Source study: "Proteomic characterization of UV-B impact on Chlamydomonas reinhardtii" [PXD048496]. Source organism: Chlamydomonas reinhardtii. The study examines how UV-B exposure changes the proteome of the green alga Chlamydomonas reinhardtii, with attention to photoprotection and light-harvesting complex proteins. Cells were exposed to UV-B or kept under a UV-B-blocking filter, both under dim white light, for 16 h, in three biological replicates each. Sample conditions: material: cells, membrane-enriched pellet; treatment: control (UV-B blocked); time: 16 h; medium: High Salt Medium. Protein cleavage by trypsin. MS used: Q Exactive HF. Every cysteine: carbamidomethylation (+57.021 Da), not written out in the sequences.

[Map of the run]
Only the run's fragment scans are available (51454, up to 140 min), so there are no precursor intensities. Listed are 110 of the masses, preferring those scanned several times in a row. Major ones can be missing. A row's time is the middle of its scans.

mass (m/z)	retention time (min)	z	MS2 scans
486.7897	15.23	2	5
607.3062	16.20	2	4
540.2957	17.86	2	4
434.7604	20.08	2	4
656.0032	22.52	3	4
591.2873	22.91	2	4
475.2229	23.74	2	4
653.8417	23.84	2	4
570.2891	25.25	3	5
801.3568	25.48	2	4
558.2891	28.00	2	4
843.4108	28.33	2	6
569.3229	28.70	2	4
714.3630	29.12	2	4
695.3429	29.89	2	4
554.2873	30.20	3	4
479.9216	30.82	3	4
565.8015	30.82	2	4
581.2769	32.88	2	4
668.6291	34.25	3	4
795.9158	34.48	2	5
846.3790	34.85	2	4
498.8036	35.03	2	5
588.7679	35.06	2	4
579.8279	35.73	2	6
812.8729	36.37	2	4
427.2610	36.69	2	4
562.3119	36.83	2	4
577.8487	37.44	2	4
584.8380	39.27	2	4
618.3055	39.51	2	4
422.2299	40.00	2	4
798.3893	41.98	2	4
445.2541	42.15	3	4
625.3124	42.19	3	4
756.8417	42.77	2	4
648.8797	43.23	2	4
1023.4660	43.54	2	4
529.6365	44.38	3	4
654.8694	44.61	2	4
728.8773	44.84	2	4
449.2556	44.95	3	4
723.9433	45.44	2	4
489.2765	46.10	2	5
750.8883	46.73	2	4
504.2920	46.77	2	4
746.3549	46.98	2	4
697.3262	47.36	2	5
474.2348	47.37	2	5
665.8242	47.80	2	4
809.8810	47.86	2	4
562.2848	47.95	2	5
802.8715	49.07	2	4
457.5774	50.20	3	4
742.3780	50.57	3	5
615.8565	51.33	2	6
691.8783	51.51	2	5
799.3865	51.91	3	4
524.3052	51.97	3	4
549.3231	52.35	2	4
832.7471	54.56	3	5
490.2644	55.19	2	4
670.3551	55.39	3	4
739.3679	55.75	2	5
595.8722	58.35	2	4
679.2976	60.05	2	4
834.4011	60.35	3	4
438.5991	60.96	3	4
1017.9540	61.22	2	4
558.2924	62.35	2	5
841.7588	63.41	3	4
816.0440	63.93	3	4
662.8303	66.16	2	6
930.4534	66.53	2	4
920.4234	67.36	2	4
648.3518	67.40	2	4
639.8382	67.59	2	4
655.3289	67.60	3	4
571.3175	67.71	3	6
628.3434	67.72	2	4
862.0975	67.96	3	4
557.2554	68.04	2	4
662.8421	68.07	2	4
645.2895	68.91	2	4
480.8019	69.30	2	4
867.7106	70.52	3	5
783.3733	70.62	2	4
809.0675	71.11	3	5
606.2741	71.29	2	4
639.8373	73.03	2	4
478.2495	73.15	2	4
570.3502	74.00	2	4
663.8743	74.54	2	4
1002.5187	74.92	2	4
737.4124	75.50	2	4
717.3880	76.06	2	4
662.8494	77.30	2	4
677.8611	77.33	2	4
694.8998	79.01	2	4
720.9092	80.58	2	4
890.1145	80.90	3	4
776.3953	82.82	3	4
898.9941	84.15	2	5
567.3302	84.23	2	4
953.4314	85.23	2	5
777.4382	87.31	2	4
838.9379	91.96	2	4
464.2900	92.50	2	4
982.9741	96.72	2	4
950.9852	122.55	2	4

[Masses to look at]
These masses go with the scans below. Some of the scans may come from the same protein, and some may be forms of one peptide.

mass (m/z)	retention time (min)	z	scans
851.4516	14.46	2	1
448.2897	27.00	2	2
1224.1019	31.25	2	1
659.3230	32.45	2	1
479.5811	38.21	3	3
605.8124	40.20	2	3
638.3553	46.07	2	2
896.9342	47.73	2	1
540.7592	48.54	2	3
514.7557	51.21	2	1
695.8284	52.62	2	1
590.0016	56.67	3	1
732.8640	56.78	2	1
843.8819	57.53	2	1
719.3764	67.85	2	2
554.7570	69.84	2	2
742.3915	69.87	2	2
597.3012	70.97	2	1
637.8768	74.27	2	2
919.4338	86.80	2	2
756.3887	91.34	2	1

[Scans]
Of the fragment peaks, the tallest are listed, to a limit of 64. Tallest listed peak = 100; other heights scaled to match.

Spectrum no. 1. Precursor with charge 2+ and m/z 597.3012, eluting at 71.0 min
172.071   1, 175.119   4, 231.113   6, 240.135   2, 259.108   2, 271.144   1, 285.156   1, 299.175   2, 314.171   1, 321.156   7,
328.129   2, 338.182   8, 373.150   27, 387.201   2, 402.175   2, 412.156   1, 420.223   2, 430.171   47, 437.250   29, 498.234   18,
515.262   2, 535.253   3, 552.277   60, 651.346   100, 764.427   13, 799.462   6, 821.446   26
Interpretation: (-17.03)-QFNGLVDVYR - near certain, 99%
From: ADP,ATP carrier protein (ABT, P27080)
Interpreted peaks: 651.346 (y5) | 552.277 (y4) | 430.171 (b4) | 437.250 (y3) | 373.150 (b3) | 821.446 (y7) | 764.427 (y6) | 338.182 (y2) | 321.156 (y2-NH3) | 231.113 (a2) | 175.119 (y1) | 535.253 (y4-NH3) | 259.108 (b2) | 402.175 (a4) | 420.223 (y3-NH3) | 314.171 (VDV internal) | 285.156 (NGL internal) | 172.071 (NG internal)

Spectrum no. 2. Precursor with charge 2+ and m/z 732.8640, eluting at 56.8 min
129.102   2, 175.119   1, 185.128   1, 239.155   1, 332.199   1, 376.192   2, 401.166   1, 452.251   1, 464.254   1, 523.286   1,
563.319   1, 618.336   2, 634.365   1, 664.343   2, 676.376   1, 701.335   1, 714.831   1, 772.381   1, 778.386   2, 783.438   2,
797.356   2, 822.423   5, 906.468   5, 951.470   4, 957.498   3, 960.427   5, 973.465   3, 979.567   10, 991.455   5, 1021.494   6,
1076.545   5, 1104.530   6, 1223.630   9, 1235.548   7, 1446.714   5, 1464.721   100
Interpretation: (+27.99)-TVREEGFGSLWR - long shot, 35%
From: ADP,ATP carrier protein (ABT, P27080), if the peptide is right
Interpreted peaks: 1464.721 (precursor) | 1104.530 (b10) | 1076.545 (a10) | 991.455 (b9) | 822.423 (y7) | 951.470 (y8) | 618.336 (y5) | 175.119 (y1)

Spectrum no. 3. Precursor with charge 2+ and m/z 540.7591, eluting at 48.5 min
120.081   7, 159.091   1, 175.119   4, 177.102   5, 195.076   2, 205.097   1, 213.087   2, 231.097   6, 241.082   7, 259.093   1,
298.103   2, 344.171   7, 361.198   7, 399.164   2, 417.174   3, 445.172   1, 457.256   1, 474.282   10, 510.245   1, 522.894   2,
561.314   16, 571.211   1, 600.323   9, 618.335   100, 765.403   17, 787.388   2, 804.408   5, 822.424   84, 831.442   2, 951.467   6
Interpretation: EEGFGSLWR - near certain, 99%
From: ADP,ATP carrier protein (ABT, P27080)
Interpreted peaks: 618.335 (y5) | 822.424 (y7) | 765.403 (y6) | 561.314 (y4) | 474.282 (y3) | 600.323 (y5-H2O) | 120.081 (F immonium) | 361.198 (y2) | 241.082 (b2-H2O) | 344.171 (y2-NH3) | 951.467 (y8) | 231.097 (a2) | 804.408 (y7-H2O) | 177.102 (GF-CO internal) | 175.119 (y1) | 298.103 (b3-H2O) | 259.093 (b2) | 445.172 (b4-H2O) | 457.256 (y3-NH3) | 159.091 (W immonium) | 205.097 (GF internal)

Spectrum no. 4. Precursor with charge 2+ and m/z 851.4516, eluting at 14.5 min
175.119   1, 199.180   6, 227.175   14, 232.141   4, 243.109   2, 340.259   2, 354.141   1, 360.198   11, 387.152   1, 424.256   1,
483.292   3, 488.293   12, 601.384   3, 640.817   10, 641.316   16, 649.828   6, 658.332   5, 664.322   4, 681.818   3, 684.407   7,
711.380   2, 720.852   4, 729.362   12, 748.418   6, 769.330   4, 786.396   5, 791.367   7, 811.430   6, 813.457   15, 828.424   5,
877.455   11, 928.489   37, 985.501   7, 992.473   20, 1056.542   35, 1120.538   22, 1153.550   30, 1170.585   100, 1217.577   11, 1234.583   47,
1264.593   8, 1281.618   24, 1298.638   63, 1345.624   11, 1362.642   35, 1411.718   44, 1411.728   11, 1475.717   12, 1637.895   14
Interpretation: LLIQNQDEM(+15.99)IKQGR - near certain, 99%
From: ADP,ATP carrier protein (ABT, P27080)
Interpreted peaks: 1170.585 (y10-CH4SO) | 1298.638 (y11-CH4SO) | 1234.583 (y10) | 928.489 (y8-CH4SO) | 1362.642 (y11) | 1056.542 (y9-CH4SO) | 1120.538 (y9) | 992.473 (y8) | 813.457 (y7-CH4SO) | 227.175 (b2) | 488.293 (y4) | 729.362 (y12-H2O(2+)) | 1475.717 (y12) | 1345.624 (y11-NH3) | 360.198 (y3) | 877.455 (y7) | 1411.728 (y12-CH4SO) | 748.418 (y6) | 199.180 (a2) | 649.828 (y11-CH4SO(2+)) | 786.396 (y13-NH3(2+)) | 232.141 (y2) | 681.818 (y11(2+)) | 601.384 (y5) | 340.259 (b3) | 175.119 (y1)

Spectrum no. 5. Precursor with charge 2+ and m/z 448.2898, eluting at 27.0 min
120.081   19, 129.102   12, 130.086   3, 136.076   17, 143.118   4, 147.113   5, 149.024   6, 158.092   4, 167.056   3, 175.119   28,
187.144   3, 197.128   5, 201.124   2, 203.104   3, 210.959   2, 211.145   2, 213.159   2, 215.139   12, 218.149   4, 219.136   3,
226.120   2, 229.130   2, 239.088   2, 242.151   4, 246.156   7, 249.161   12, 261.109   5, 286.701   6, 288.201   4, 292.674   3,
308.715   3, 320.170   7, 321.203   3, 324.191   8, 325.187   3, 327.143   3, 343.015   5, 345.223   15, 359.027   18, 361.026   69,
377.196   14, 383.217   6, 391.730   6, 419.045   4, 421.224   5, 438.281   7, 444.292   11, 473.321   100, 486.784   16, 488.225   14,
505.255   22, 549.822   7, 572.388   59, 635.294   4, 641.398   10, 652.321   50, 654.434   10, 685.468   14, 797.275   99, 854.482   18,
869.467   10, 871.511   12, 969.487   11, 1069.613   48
Interpretation: (-17.03)-QVLVGLRK - toss-up, 50%
From: Protein kinase (STL1, Q84V17), if the peptide is right
Interpreted peaks: 473.321 (y4) | 572.388 (y5) | 685.468 (y6) | 129.102 (y1-H2O) | 324.191 (b3) | 286.701 (y5(2+)) | 147.113 (y1) | 130.086 (y1-NH3)

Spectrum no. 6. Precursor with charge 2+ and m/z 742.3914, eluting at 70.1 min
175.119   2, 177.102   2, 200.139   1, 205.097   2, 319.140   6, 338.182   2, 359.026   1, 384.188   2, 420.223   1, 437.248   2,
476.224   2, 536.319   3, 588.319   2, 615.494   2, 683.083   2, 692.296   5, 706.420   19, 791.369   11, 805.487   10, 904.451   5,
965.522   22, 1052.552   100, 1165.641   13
Interpretation: GFNISCVGIVVYR - near certain, 99%
From: ADP,ATP carrier protein (ABT, P27080)
Interpreted peaks: 1052.552 (y9) | 965.522 (y8) | 706.420 (y6) | 1165.641 (y10) | 805.487 (y7) | 319.140 (b3) | 536.319 (y4) | 437.248 (y3) | 205.097 (b2) | 177.102 (a2) | 338.182 (y2) | 175.119 (y1) | 420.223 (y3-NH3)

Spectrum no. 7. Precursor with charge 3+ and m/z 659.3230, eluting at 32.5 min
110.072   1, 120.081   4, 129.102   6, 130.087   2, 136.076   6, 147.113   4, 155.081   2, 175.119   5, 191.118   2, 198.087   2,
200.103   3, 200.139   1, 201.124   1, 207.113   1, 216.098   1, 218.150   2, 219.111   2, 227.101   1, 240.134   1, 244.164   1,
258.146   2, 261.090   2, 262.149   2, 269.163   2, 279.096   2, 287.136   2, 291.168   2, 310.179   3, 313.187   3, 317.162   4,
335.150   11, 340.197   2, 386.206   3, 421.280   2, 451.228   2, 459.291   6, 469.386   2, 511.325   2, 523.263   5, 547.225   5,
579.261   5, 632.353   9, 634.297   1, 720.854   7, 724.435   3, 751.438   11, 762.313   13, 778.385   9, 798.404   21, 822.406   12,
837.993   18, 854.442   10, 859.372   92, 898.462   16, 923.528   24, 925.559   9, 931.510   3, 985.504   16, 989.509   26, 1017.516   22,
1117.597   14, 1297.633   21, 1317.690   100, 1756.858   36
Interpretation: FAPGRPDLYVPTNPDCR selected as M+1 - near certain, 99%
From: 1-phosphatidylinositol 4-kinase (CHLRE_05g245550v5, A0A2K3DS70)
Interpreted peaks: 859.372 (y7) | 1756.858 (y15) | 1017.516 (b9) | 1297.633 (b12-NH3) | 762.313 (y6) | 335.150 (y2) | 854.442 (b8) | 136.076 (Y immonium) | 547.225 (y4) | 523.263 (PGRPD internal) | 175.119 (y1) | 120.081 (F immonium) | 191.118 (a2) | 219.111 (b2)

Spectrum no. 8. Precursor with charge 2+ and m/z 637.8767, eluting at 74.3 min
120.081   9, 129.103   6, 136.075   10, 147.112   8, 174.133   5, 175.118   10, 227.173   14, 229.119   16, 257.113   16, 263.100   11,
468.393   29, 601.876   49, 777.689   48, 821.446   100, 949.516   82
Interpretation: LLVQFSELGLR - very likely, 90%
From: 1-phosphatidylinositol 4-kinase (CHLRE_05g245550v5, A0A2K3DS70)
Interpreted peaks: 821.446 (y7) | 949.516 (y8) | 227.173 (b2) | 175.118 (y1) | 120.081 (F immonium)

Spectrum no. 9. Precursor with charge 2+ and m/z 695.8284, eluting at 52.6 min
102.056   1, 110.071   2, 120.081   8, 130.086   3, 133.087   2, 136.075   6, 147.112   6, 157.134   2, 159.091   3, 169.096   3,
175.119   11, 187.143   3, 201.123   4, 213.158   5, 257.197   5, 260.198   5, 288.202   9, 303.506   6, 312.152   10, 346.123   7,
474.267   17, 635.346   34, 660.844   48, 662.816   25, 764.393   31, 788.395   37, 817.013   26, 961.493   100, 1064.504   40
Interpretation: (-17.03)-QVTEDAEFAELR - very likely, 90%
From: ATP-dependent RNA helicase (CHLRE_01g022350v5, A0A2K3E676)
Interpreted peaks: 635.346 (y5) | 764.393 (y6) | 175.119 (y1) | 312.152 (b3) | 288.202 (y2) | 120.081 (F immonium) | 346.123 (TED internal) | 102.056 (E immonium)

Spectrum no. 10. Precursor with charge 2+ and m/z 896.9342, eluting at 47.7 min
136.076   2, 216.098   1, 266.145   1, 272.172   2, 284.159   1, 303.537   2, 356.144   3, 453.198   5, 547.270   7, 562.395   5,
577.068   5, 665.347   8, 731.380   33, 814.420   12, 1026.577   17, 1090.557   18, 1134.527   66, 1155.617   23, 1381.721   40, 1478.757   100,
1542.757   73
Interpretation: YSPPEELVM(+15.99)PQSFPR - very likely, 90%
From: Protein kinase (STL1, Q84V17)
Interpreted peaks: 1478.757 (y13-CH4SO) | 1542.757 (y13) | 731.380 (y6) | 1155.617 (y10-CH4SO) | 1090.557 (y9) | 1026.577 (y9-CH4SO) | 814.420 (y7-CH4SO) | 665.347 (PPEELV internal) | 453.198 (PPEE internal) | 356.144 (PEE internal) | 272.172 (y2) | 136.076 (Y immonium)

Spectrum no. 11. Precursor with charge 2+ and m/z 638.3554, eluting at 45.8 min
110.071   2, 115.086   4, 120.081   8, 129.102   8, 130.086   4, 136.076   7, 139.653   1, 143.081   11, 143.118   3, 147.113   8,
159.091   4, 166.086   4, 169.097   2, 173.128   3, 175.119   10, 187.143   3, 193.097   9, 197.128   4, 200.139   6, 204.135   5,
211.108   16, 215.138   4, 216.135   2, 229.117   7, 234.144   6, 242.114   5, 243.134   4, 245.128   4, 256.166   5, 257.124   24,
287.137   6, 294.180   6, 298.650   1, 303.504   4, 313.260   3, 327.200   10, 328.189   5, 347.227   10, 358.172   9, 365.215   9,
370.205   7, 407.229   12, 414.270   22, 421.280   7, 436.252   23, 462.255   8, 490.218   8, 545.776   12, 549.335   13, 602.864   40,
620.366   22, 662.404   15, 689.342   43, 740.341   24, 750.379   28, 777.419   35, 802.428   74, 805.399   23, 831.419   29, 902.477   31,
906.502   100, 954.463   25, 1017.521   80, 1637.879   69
Interpretation: AANLSQAAIAAFK - near certain, 99%
From: UTP--glucose-1-phosphate uridylyltransferase (CHLRE_04g229700v5, A8ITF3)
Interpreted peaks: 906.502 (y9) | 802.428 (y8-NH3) | 257.124 (b3) | 436.252 (y4) | 620.366 (y6) | 549.335 (y5) | 143.081 (b2) | 327.200 (AAIA internal) | 365.215 (y3) | 358.172 (SQAA internal) | 129.102 (y1-H2O) | 120.081 (F immonium) | 147.113 (y1) | 370.205 (b4) | 294.180 (y2) | 256.166 (AAI internal) | 115.086 (a2) | 130.086 (y1-NH3)

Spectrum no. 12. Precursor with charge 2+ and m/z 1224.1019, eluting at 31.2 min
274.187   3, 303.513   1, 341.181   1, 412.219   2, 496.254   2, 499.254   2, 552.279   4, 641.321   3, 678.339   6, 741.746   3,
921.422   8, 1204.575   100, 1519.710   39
Interpretation: SAAPTAAATSVSEVPSVAGDSTTDVR - very likely, 90%
From: Uncharacterized protein (CHLRE_03g196900v5, A8IWT7)
Interpreted peaks: 1204.575 (y12) | 1519.710 (y15) | 921.422 (y9) | 678.339 (y6) | 552.279 (b7-H2O) | 274.187 (y2) | 641.321 (b8) | 412.219 (PTAAA internal) | 499.254 (b6) | 341.181 (AAPT internal)

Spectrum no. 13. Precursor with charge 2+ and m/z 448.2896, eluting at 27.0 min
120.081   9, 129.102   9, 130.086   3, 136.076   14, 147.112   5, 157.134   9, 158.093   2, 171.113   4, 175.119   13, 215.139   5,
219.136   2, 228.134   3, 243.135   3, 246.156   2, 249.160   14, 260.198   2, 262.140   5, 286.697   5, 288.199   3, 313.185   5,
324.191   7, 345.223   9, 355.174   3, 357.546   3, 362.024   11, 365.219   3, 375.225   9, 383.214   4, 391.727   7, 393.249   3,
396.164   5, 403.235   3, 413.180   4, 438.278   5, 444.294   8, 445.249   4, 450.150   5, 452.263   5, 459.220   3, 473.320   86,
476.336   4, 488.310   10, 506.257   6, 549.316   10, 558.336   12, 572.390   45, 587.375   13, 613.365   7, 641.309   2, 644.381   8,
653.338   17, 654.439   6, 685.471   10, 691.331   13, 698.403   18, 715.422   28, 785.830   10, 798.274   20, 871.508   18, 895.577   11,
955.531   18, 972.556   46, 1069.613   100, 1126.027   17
Interpretation: (-17.03)-QVLVGLRK - likely, 65%
From: Protein kinase (STL1, Q84V17), if the peptide is right
Interpreted peaks: 473.320 (y4) | 572.390 (y5) | 685.471 (y6) | 129.102 (y1-H2O) | 324.191 (b3) | 286.697 (y5(2+)) | 147.112 (y1) | 130.086 (y1-NH3)

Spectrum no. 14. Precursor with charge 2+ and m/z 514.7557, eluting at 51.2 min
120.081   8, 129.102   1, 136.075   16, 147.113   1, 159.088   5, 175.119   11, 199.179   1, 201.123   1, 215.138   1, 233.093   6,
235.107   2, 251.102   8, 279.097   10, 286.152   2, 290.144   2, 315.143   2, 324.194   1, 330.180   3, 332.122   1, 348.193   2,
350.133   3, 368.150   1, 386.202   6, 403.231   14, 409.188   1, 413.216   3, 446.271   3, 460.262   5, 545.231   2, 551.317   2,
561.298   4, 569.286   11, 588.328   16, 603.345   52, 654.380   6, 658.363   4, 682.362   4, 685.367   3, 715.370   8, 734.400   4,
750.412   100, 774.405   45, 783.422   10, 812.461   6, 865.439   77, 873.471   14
Interpretation: YDFSLLDR - near certain, 99%
From: Protein kinase (STL1, Q84V17)
Interpreted peaks: 750.412 (y6) | 865.439 (y7) | 603.345 (y5) | 136.075 (Y immonium) | 403.231 (y3) | 175.119 (y1) | 279.097 (b2) | 120.081 (F immonium) | 251.102 (a2) | 386.202 (y3-NH3) | 330.180 (FSL-H2O internal) | 350.133 (DFS internal) | 290.144 (y2) | 348.193 (FSL internal) | 235.107 (FS internal) | 332.122 (DFS-H2O internal) | 201.123 (SL internal)

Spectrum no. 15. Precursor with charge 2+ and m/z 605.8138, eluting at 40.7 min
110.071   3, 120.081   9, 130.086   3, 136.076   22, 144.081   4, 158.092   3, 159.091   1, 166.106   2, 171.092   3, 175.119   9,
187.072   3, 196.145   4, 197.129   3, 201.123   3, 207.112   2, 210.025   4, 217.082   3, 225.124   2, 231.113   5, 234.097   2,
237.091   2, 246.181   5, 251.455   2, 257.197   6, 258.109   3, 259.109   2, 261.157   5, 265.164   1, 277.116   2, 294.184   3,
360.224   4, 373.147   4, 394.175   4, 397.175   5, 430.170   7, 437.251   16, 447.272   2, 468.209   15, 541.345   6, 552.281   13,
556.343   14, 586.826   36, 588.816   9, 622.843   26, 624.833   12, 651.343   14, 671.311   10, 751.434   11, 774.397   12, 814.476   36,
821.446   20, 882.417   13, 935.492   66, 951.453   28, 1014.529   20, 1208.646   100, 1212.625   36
Compared with scan 1, the neutral mass is about 17.03 Da heavier. Shared peaks include scan 1's y1, y3, y4, y5 and y7.
Interpretation: QFNGLVDVYR - near certain, 99%
From: ADP,ATP carrier protein (ABT, P27080)
Interpreted peaks: 935.492 (y8) | 136.076 (Y immonium) | 821.446 (y7) | 437.251 (y3) | 651.343 (y5) | 552.281 (y4) | 175.119 (y1) | 120.081 (F immonium) | 430.170 (b4-NH3) | 373.147 (b3-NH3) | 158.092 (y1-NH3) | 259.109 (b2-NH3)

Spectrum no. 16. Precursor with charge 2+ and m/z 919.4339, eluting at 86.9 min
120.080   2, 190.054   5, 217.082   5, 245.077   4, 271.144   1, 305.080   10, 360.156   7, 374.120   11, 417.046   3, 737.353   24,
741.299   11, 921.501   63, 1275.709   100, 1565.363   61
Interpretation: (+42.01)-M(+15.99)DEEPPFNLALNVYK - toss-up, 60%
From: Uncharacterized protein (CHLRE_09g402100v5, A8J1J3), if the peptide is right
Interpreted peaks: 1275.709 (y11) | 374.120 (DEE internal) | 305.080 (b2) | 190.054 (b1) | 120.080 (F immonium)

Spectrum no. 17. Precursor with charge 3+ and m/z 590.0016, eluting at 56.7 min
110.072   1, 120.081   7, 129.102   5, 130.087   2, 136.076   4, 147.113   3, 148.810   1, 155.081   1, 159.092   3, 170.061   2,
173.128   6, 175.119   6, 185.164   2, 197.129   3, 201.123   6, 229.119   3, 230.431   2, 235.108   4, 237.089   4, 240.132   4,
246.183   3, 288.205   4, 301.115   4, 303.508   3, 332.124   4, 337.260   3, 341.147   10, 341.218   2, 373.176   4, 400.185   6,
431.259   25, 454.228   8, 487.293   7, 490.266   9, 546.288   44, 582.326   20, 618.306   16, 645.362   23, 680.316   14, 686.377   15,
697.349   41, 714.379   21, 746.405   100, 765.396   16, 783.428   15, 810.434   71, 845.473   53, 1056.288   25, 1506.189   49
Interpretation: DIKPENLLVTVDGQVK - near certain, 99%
From: Protein kinase (STL1, Q84V17)
Interpreted peaks: 746.405 (y7) | 810.434 (b7) | 845.473 (y8) | 546.288 (y5) | 697.349 (b6) | 431.259 (y4) | 645.362 (y6) | 680.316 (b6-NH3) | 341.147 (PEN internal) | 454.228 (PENL internal) | 201.123 (a2) | 400.185 (VDGQ internal) | 129.102 (y1-H2O) | 301.115 (DGQ internal) | 229.119 (b2) | 246.183 (y2) | 147.113 (y1) | 341.218 (NLL internal) | 130.087 (y1-NH3)

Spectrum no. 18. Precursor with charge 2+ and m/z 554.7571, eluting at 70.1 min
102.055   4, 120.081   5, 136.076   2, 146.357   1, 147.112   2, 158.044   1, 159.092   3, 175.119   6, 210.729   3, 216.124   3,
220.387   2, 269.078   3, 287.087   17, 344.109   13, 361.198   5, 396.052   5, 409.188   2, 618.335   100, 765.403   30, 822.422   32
Relative to scan 3, the neutral mass is about 28.00 Da heavier. The peaks in common include scan 3's y1, y2, y5, y6 and y7. Shifted by that mass: that scan's b2 to 287.087.
Interpretation: (+27.99)-EEGFGSLWR - very likely, 90%
From: ADP,ATP carrier protein (ABT, P27080)
Interpreted peaks: 618.335 (y5) | 822.422 (y7) | 765.403 (y6) | 287.087 (b2) | 344.109 (b3) | 175.119 (y1) | 361.198 (y2) | 120.081 (F immonium) | 102.055 (E immonium) | 269.078 (b2-H2O) | 159.092 (W immonium) | 158.044 (b1)

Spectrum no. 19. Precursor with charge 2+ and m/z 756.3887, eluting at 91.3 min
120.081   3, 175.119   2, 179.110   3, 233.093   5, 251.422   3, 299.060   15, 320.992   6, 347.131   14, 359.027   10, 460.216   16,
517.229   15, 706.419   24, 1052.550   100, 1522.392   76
Interpretation: (+27.99)-GFNISCVGIVVYR - toss-up, 40%
From: ADP,ATP carrier protein (ABT, P27080), if the peptide is right
Interpreted peaks: 1052.550 (y9) | 706.419 (y6) | 460.216 (b4) | 347.131 (b3) | 233.093 (b2) | 120.081 (F immonium) | 175.119 (y1)

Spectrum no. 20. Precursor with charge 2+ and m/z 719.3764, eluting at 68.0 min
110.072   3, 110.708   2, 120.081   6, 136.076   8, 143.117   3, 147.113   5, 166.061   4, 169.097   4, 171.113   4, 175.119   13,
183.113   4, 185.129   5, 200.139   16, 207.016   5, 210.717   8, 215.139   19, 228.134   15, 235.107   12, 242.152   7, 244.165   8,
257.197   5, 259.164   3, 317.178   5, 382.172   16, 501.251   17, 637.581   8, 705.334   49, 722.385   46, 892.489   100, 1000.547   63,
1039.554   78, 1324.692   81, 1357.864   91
Interpretation: LGGGNFGITFEGLR - very likely, 90%
From: Protein kinase (STL1, Q84V17)
Interpreted peaks: 892.489 (y8) | 1039.554 (y9) | 722.385 (y6) | 215.139 (IT internal) | 200.139 (a3) | 382.172 (b5-NH3) | 228.134 (b3) | 175.119 (y1) | 120.081 (F immonium) | 171.113 (b2) | 143.117 (a2)

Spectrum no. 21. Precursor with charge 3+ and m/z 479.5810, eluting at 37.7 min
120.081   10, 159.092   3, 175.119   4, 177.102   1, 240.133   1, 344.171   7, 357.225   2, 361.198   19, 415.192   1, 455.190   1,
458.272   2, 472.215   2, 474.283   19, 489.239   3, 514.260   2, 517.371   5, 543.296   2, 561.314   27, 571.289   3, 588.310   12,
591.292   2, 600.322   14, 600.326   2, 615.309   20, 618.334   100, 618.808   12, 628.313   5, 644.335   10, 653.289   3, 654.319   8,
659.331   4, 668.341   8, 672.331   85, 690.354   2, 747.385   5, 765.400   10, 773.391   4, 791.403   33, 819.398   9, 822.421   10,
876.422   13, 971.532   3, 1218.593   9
Against scan 3, the neutral mass is about 356.22 Da heavier. The peaks in common include scan 3's y1, y2, y3, y4, y5, y6 and y7. Shifted by that mass: that scan's b2 to 615.309 (b5 here).
Interpretation: TVREEGFGSLWR - near certain, 99%
From: ADP,ATP carrier protein (ABT, P27080)
Interpreted peaks: 618.334 (y5) | 672.331 (b6) | 791.403 (a7) | 561.314 (y4) | 615.309 (b5) | 361.198 (y2) | 474.283 (y3) | 876.422 (b8) | 618.808 (y10(2+)) | 120.081 (F immonium) | 644.335 (a6) | 822.421 (y7) | 765.400 (y6) | 1218.593 (y10-H2O) | 819.398 (b7) | 654.319 (b6-H2O) | 668.341 (y11(2+)) | 344.171 (y2-NH3) | 747.385 (y6-H2O) | 175.119 (y1) | 159.092 (W immonium) | 357.225 (b3) | 472.215 (REEG internal) | 600.326 (y5-H2O) | 514.260 (VREE internal) | 415.192 (REE internal)

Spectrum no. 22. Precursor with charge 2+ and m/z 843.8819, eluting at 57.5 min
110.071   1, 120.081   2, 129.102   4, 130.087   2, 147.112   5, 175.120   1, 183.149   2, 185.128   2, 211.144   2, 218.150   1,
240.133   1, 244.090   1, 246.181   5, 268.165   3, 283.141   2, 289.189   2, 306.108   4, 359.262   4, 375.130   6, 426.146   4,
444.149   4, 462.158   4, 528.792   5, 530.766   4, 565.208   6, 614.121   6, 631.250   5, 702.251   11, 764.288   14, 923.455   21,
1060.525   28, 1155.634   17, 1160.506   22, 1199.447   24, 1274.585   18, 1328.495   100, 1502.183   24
Interpretation: (+27.99)-YNSSFHCFQEIVK - very likely, 90%
From: ADP,ATP carrier protein (ABT, P27080)
Interpreted peaks: 1328.495 (b10) | 1060.525 (y8) | 1199.447 (b9) | 923.455 (y7) | 764.288 (b6) | 565.208 (CFQE internal) | 375.130 (b3-H2O) | 246.181 (y2) | 147.112 (y1) | 306.108 (b2) | 462.158 (b4-H2O) | 359.262 (y3) | 530.766 (y8(2+)) | 129.102 (y1-H2O) | 130.087 (y1-NH3) | 120.081 (F immonium) | 110.071 (H immonium)

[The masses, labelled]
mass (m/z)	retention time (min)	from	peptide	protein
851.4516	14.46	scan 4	LLIQNQDEM(+15.99)IKQGR	ABT
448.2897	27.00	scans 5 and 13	(-17.03)-QVLVGLRK (uncertain)	STL1, if the peptide is right
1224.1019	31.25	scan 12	SAAPTAAATSVSEVPSVAGDSTTDVR	Uncharacterized protein (A8IWT7)
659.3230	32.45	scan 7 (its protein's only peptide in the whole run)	FAPGRPDLYVPTNPDCR selected as M+1	1-phosphatidylinositol 4-kinase (A0A2K3DS70) (rests on one peptide)
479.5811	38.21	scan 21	TVREEGFGSLWR	ABT
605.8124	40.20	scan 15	QFNGLVDVYR	ABT
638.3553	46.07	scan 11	AANLSQAAIAAFK	UTP--glucose-1-phosphate uridylyltransferase (A8ITF3)
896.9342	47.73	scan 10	YSPPEELVM(+15.99)PQSFPR	STL1
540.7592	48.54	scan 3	EEGFGSLWR	ABT
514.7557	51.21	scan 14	YDFSLLDR	STL1
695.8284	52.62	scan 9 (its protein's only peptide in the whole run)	(-17.03)-QVTEDAEFAELR	ATP-dependent RNA helicase (A0A2K3E676) (rests on one peptide)
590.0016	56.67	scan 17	DIKPENLLVTVDGQVK	STL1
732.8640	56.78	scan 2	(+27.99)-TVREEGFGSLWR (only a guess)	ABT, if the peptide is right
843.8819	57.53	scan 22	(+27.99)-YNSSFHCFQEIVK	ABT
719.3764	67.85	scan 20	LGGGNFGITFEGLR	STL1
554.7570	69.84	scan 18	(+27.99)-EEGFGSLWR	ABT
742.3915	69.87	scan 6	GFNISCVGIVVYR	ABT
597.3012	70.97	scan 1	(-17.03)-QFNGLVDVYR	ABT
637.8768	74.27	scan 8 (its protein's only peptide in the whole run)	LLVQFSELGLR	1-phosphatidylinositol 4-kinase (A0A2K3DS70) (rests on one peptide)
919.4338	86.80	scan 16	(+42.01)-M(+15.99)DEEPPFNLALNVYK (uncertain)	Uncharacterized protein (A8J1J3), if the peptide is right
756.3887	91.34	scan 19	(+27.99)-GFNISCVGIVVYR (only a guess)	ABT, if the peptide is right

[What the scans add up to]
- Scans 1, 3, 4, 6, 15, 18, 21 and 22: 6 peptides of ADP,ATP carrier protein (ABT, P27080). These scans cover residues 34-47, 62-73, 155-164, 178-190 and 251-263 of its 308 residues. Scans 2 and 19 may belong here too.
- Scans 7 and 8: 2 peptides of 1-phosphatidylinositol 4-kinase (CHLRE_05g245550v5, A0A2K3DS70). These scans cover residues 737-747 and 2010-2026 of its 2328 residues.
- Scans 10, 14, 17 and 20: 4 peptides of Protein kinase (STL1, Q84V17). These scans cover residues 145-158, 326-341, 368-382 and 453-460 of its 499 residues. Scans 5 and 13 may belong here too.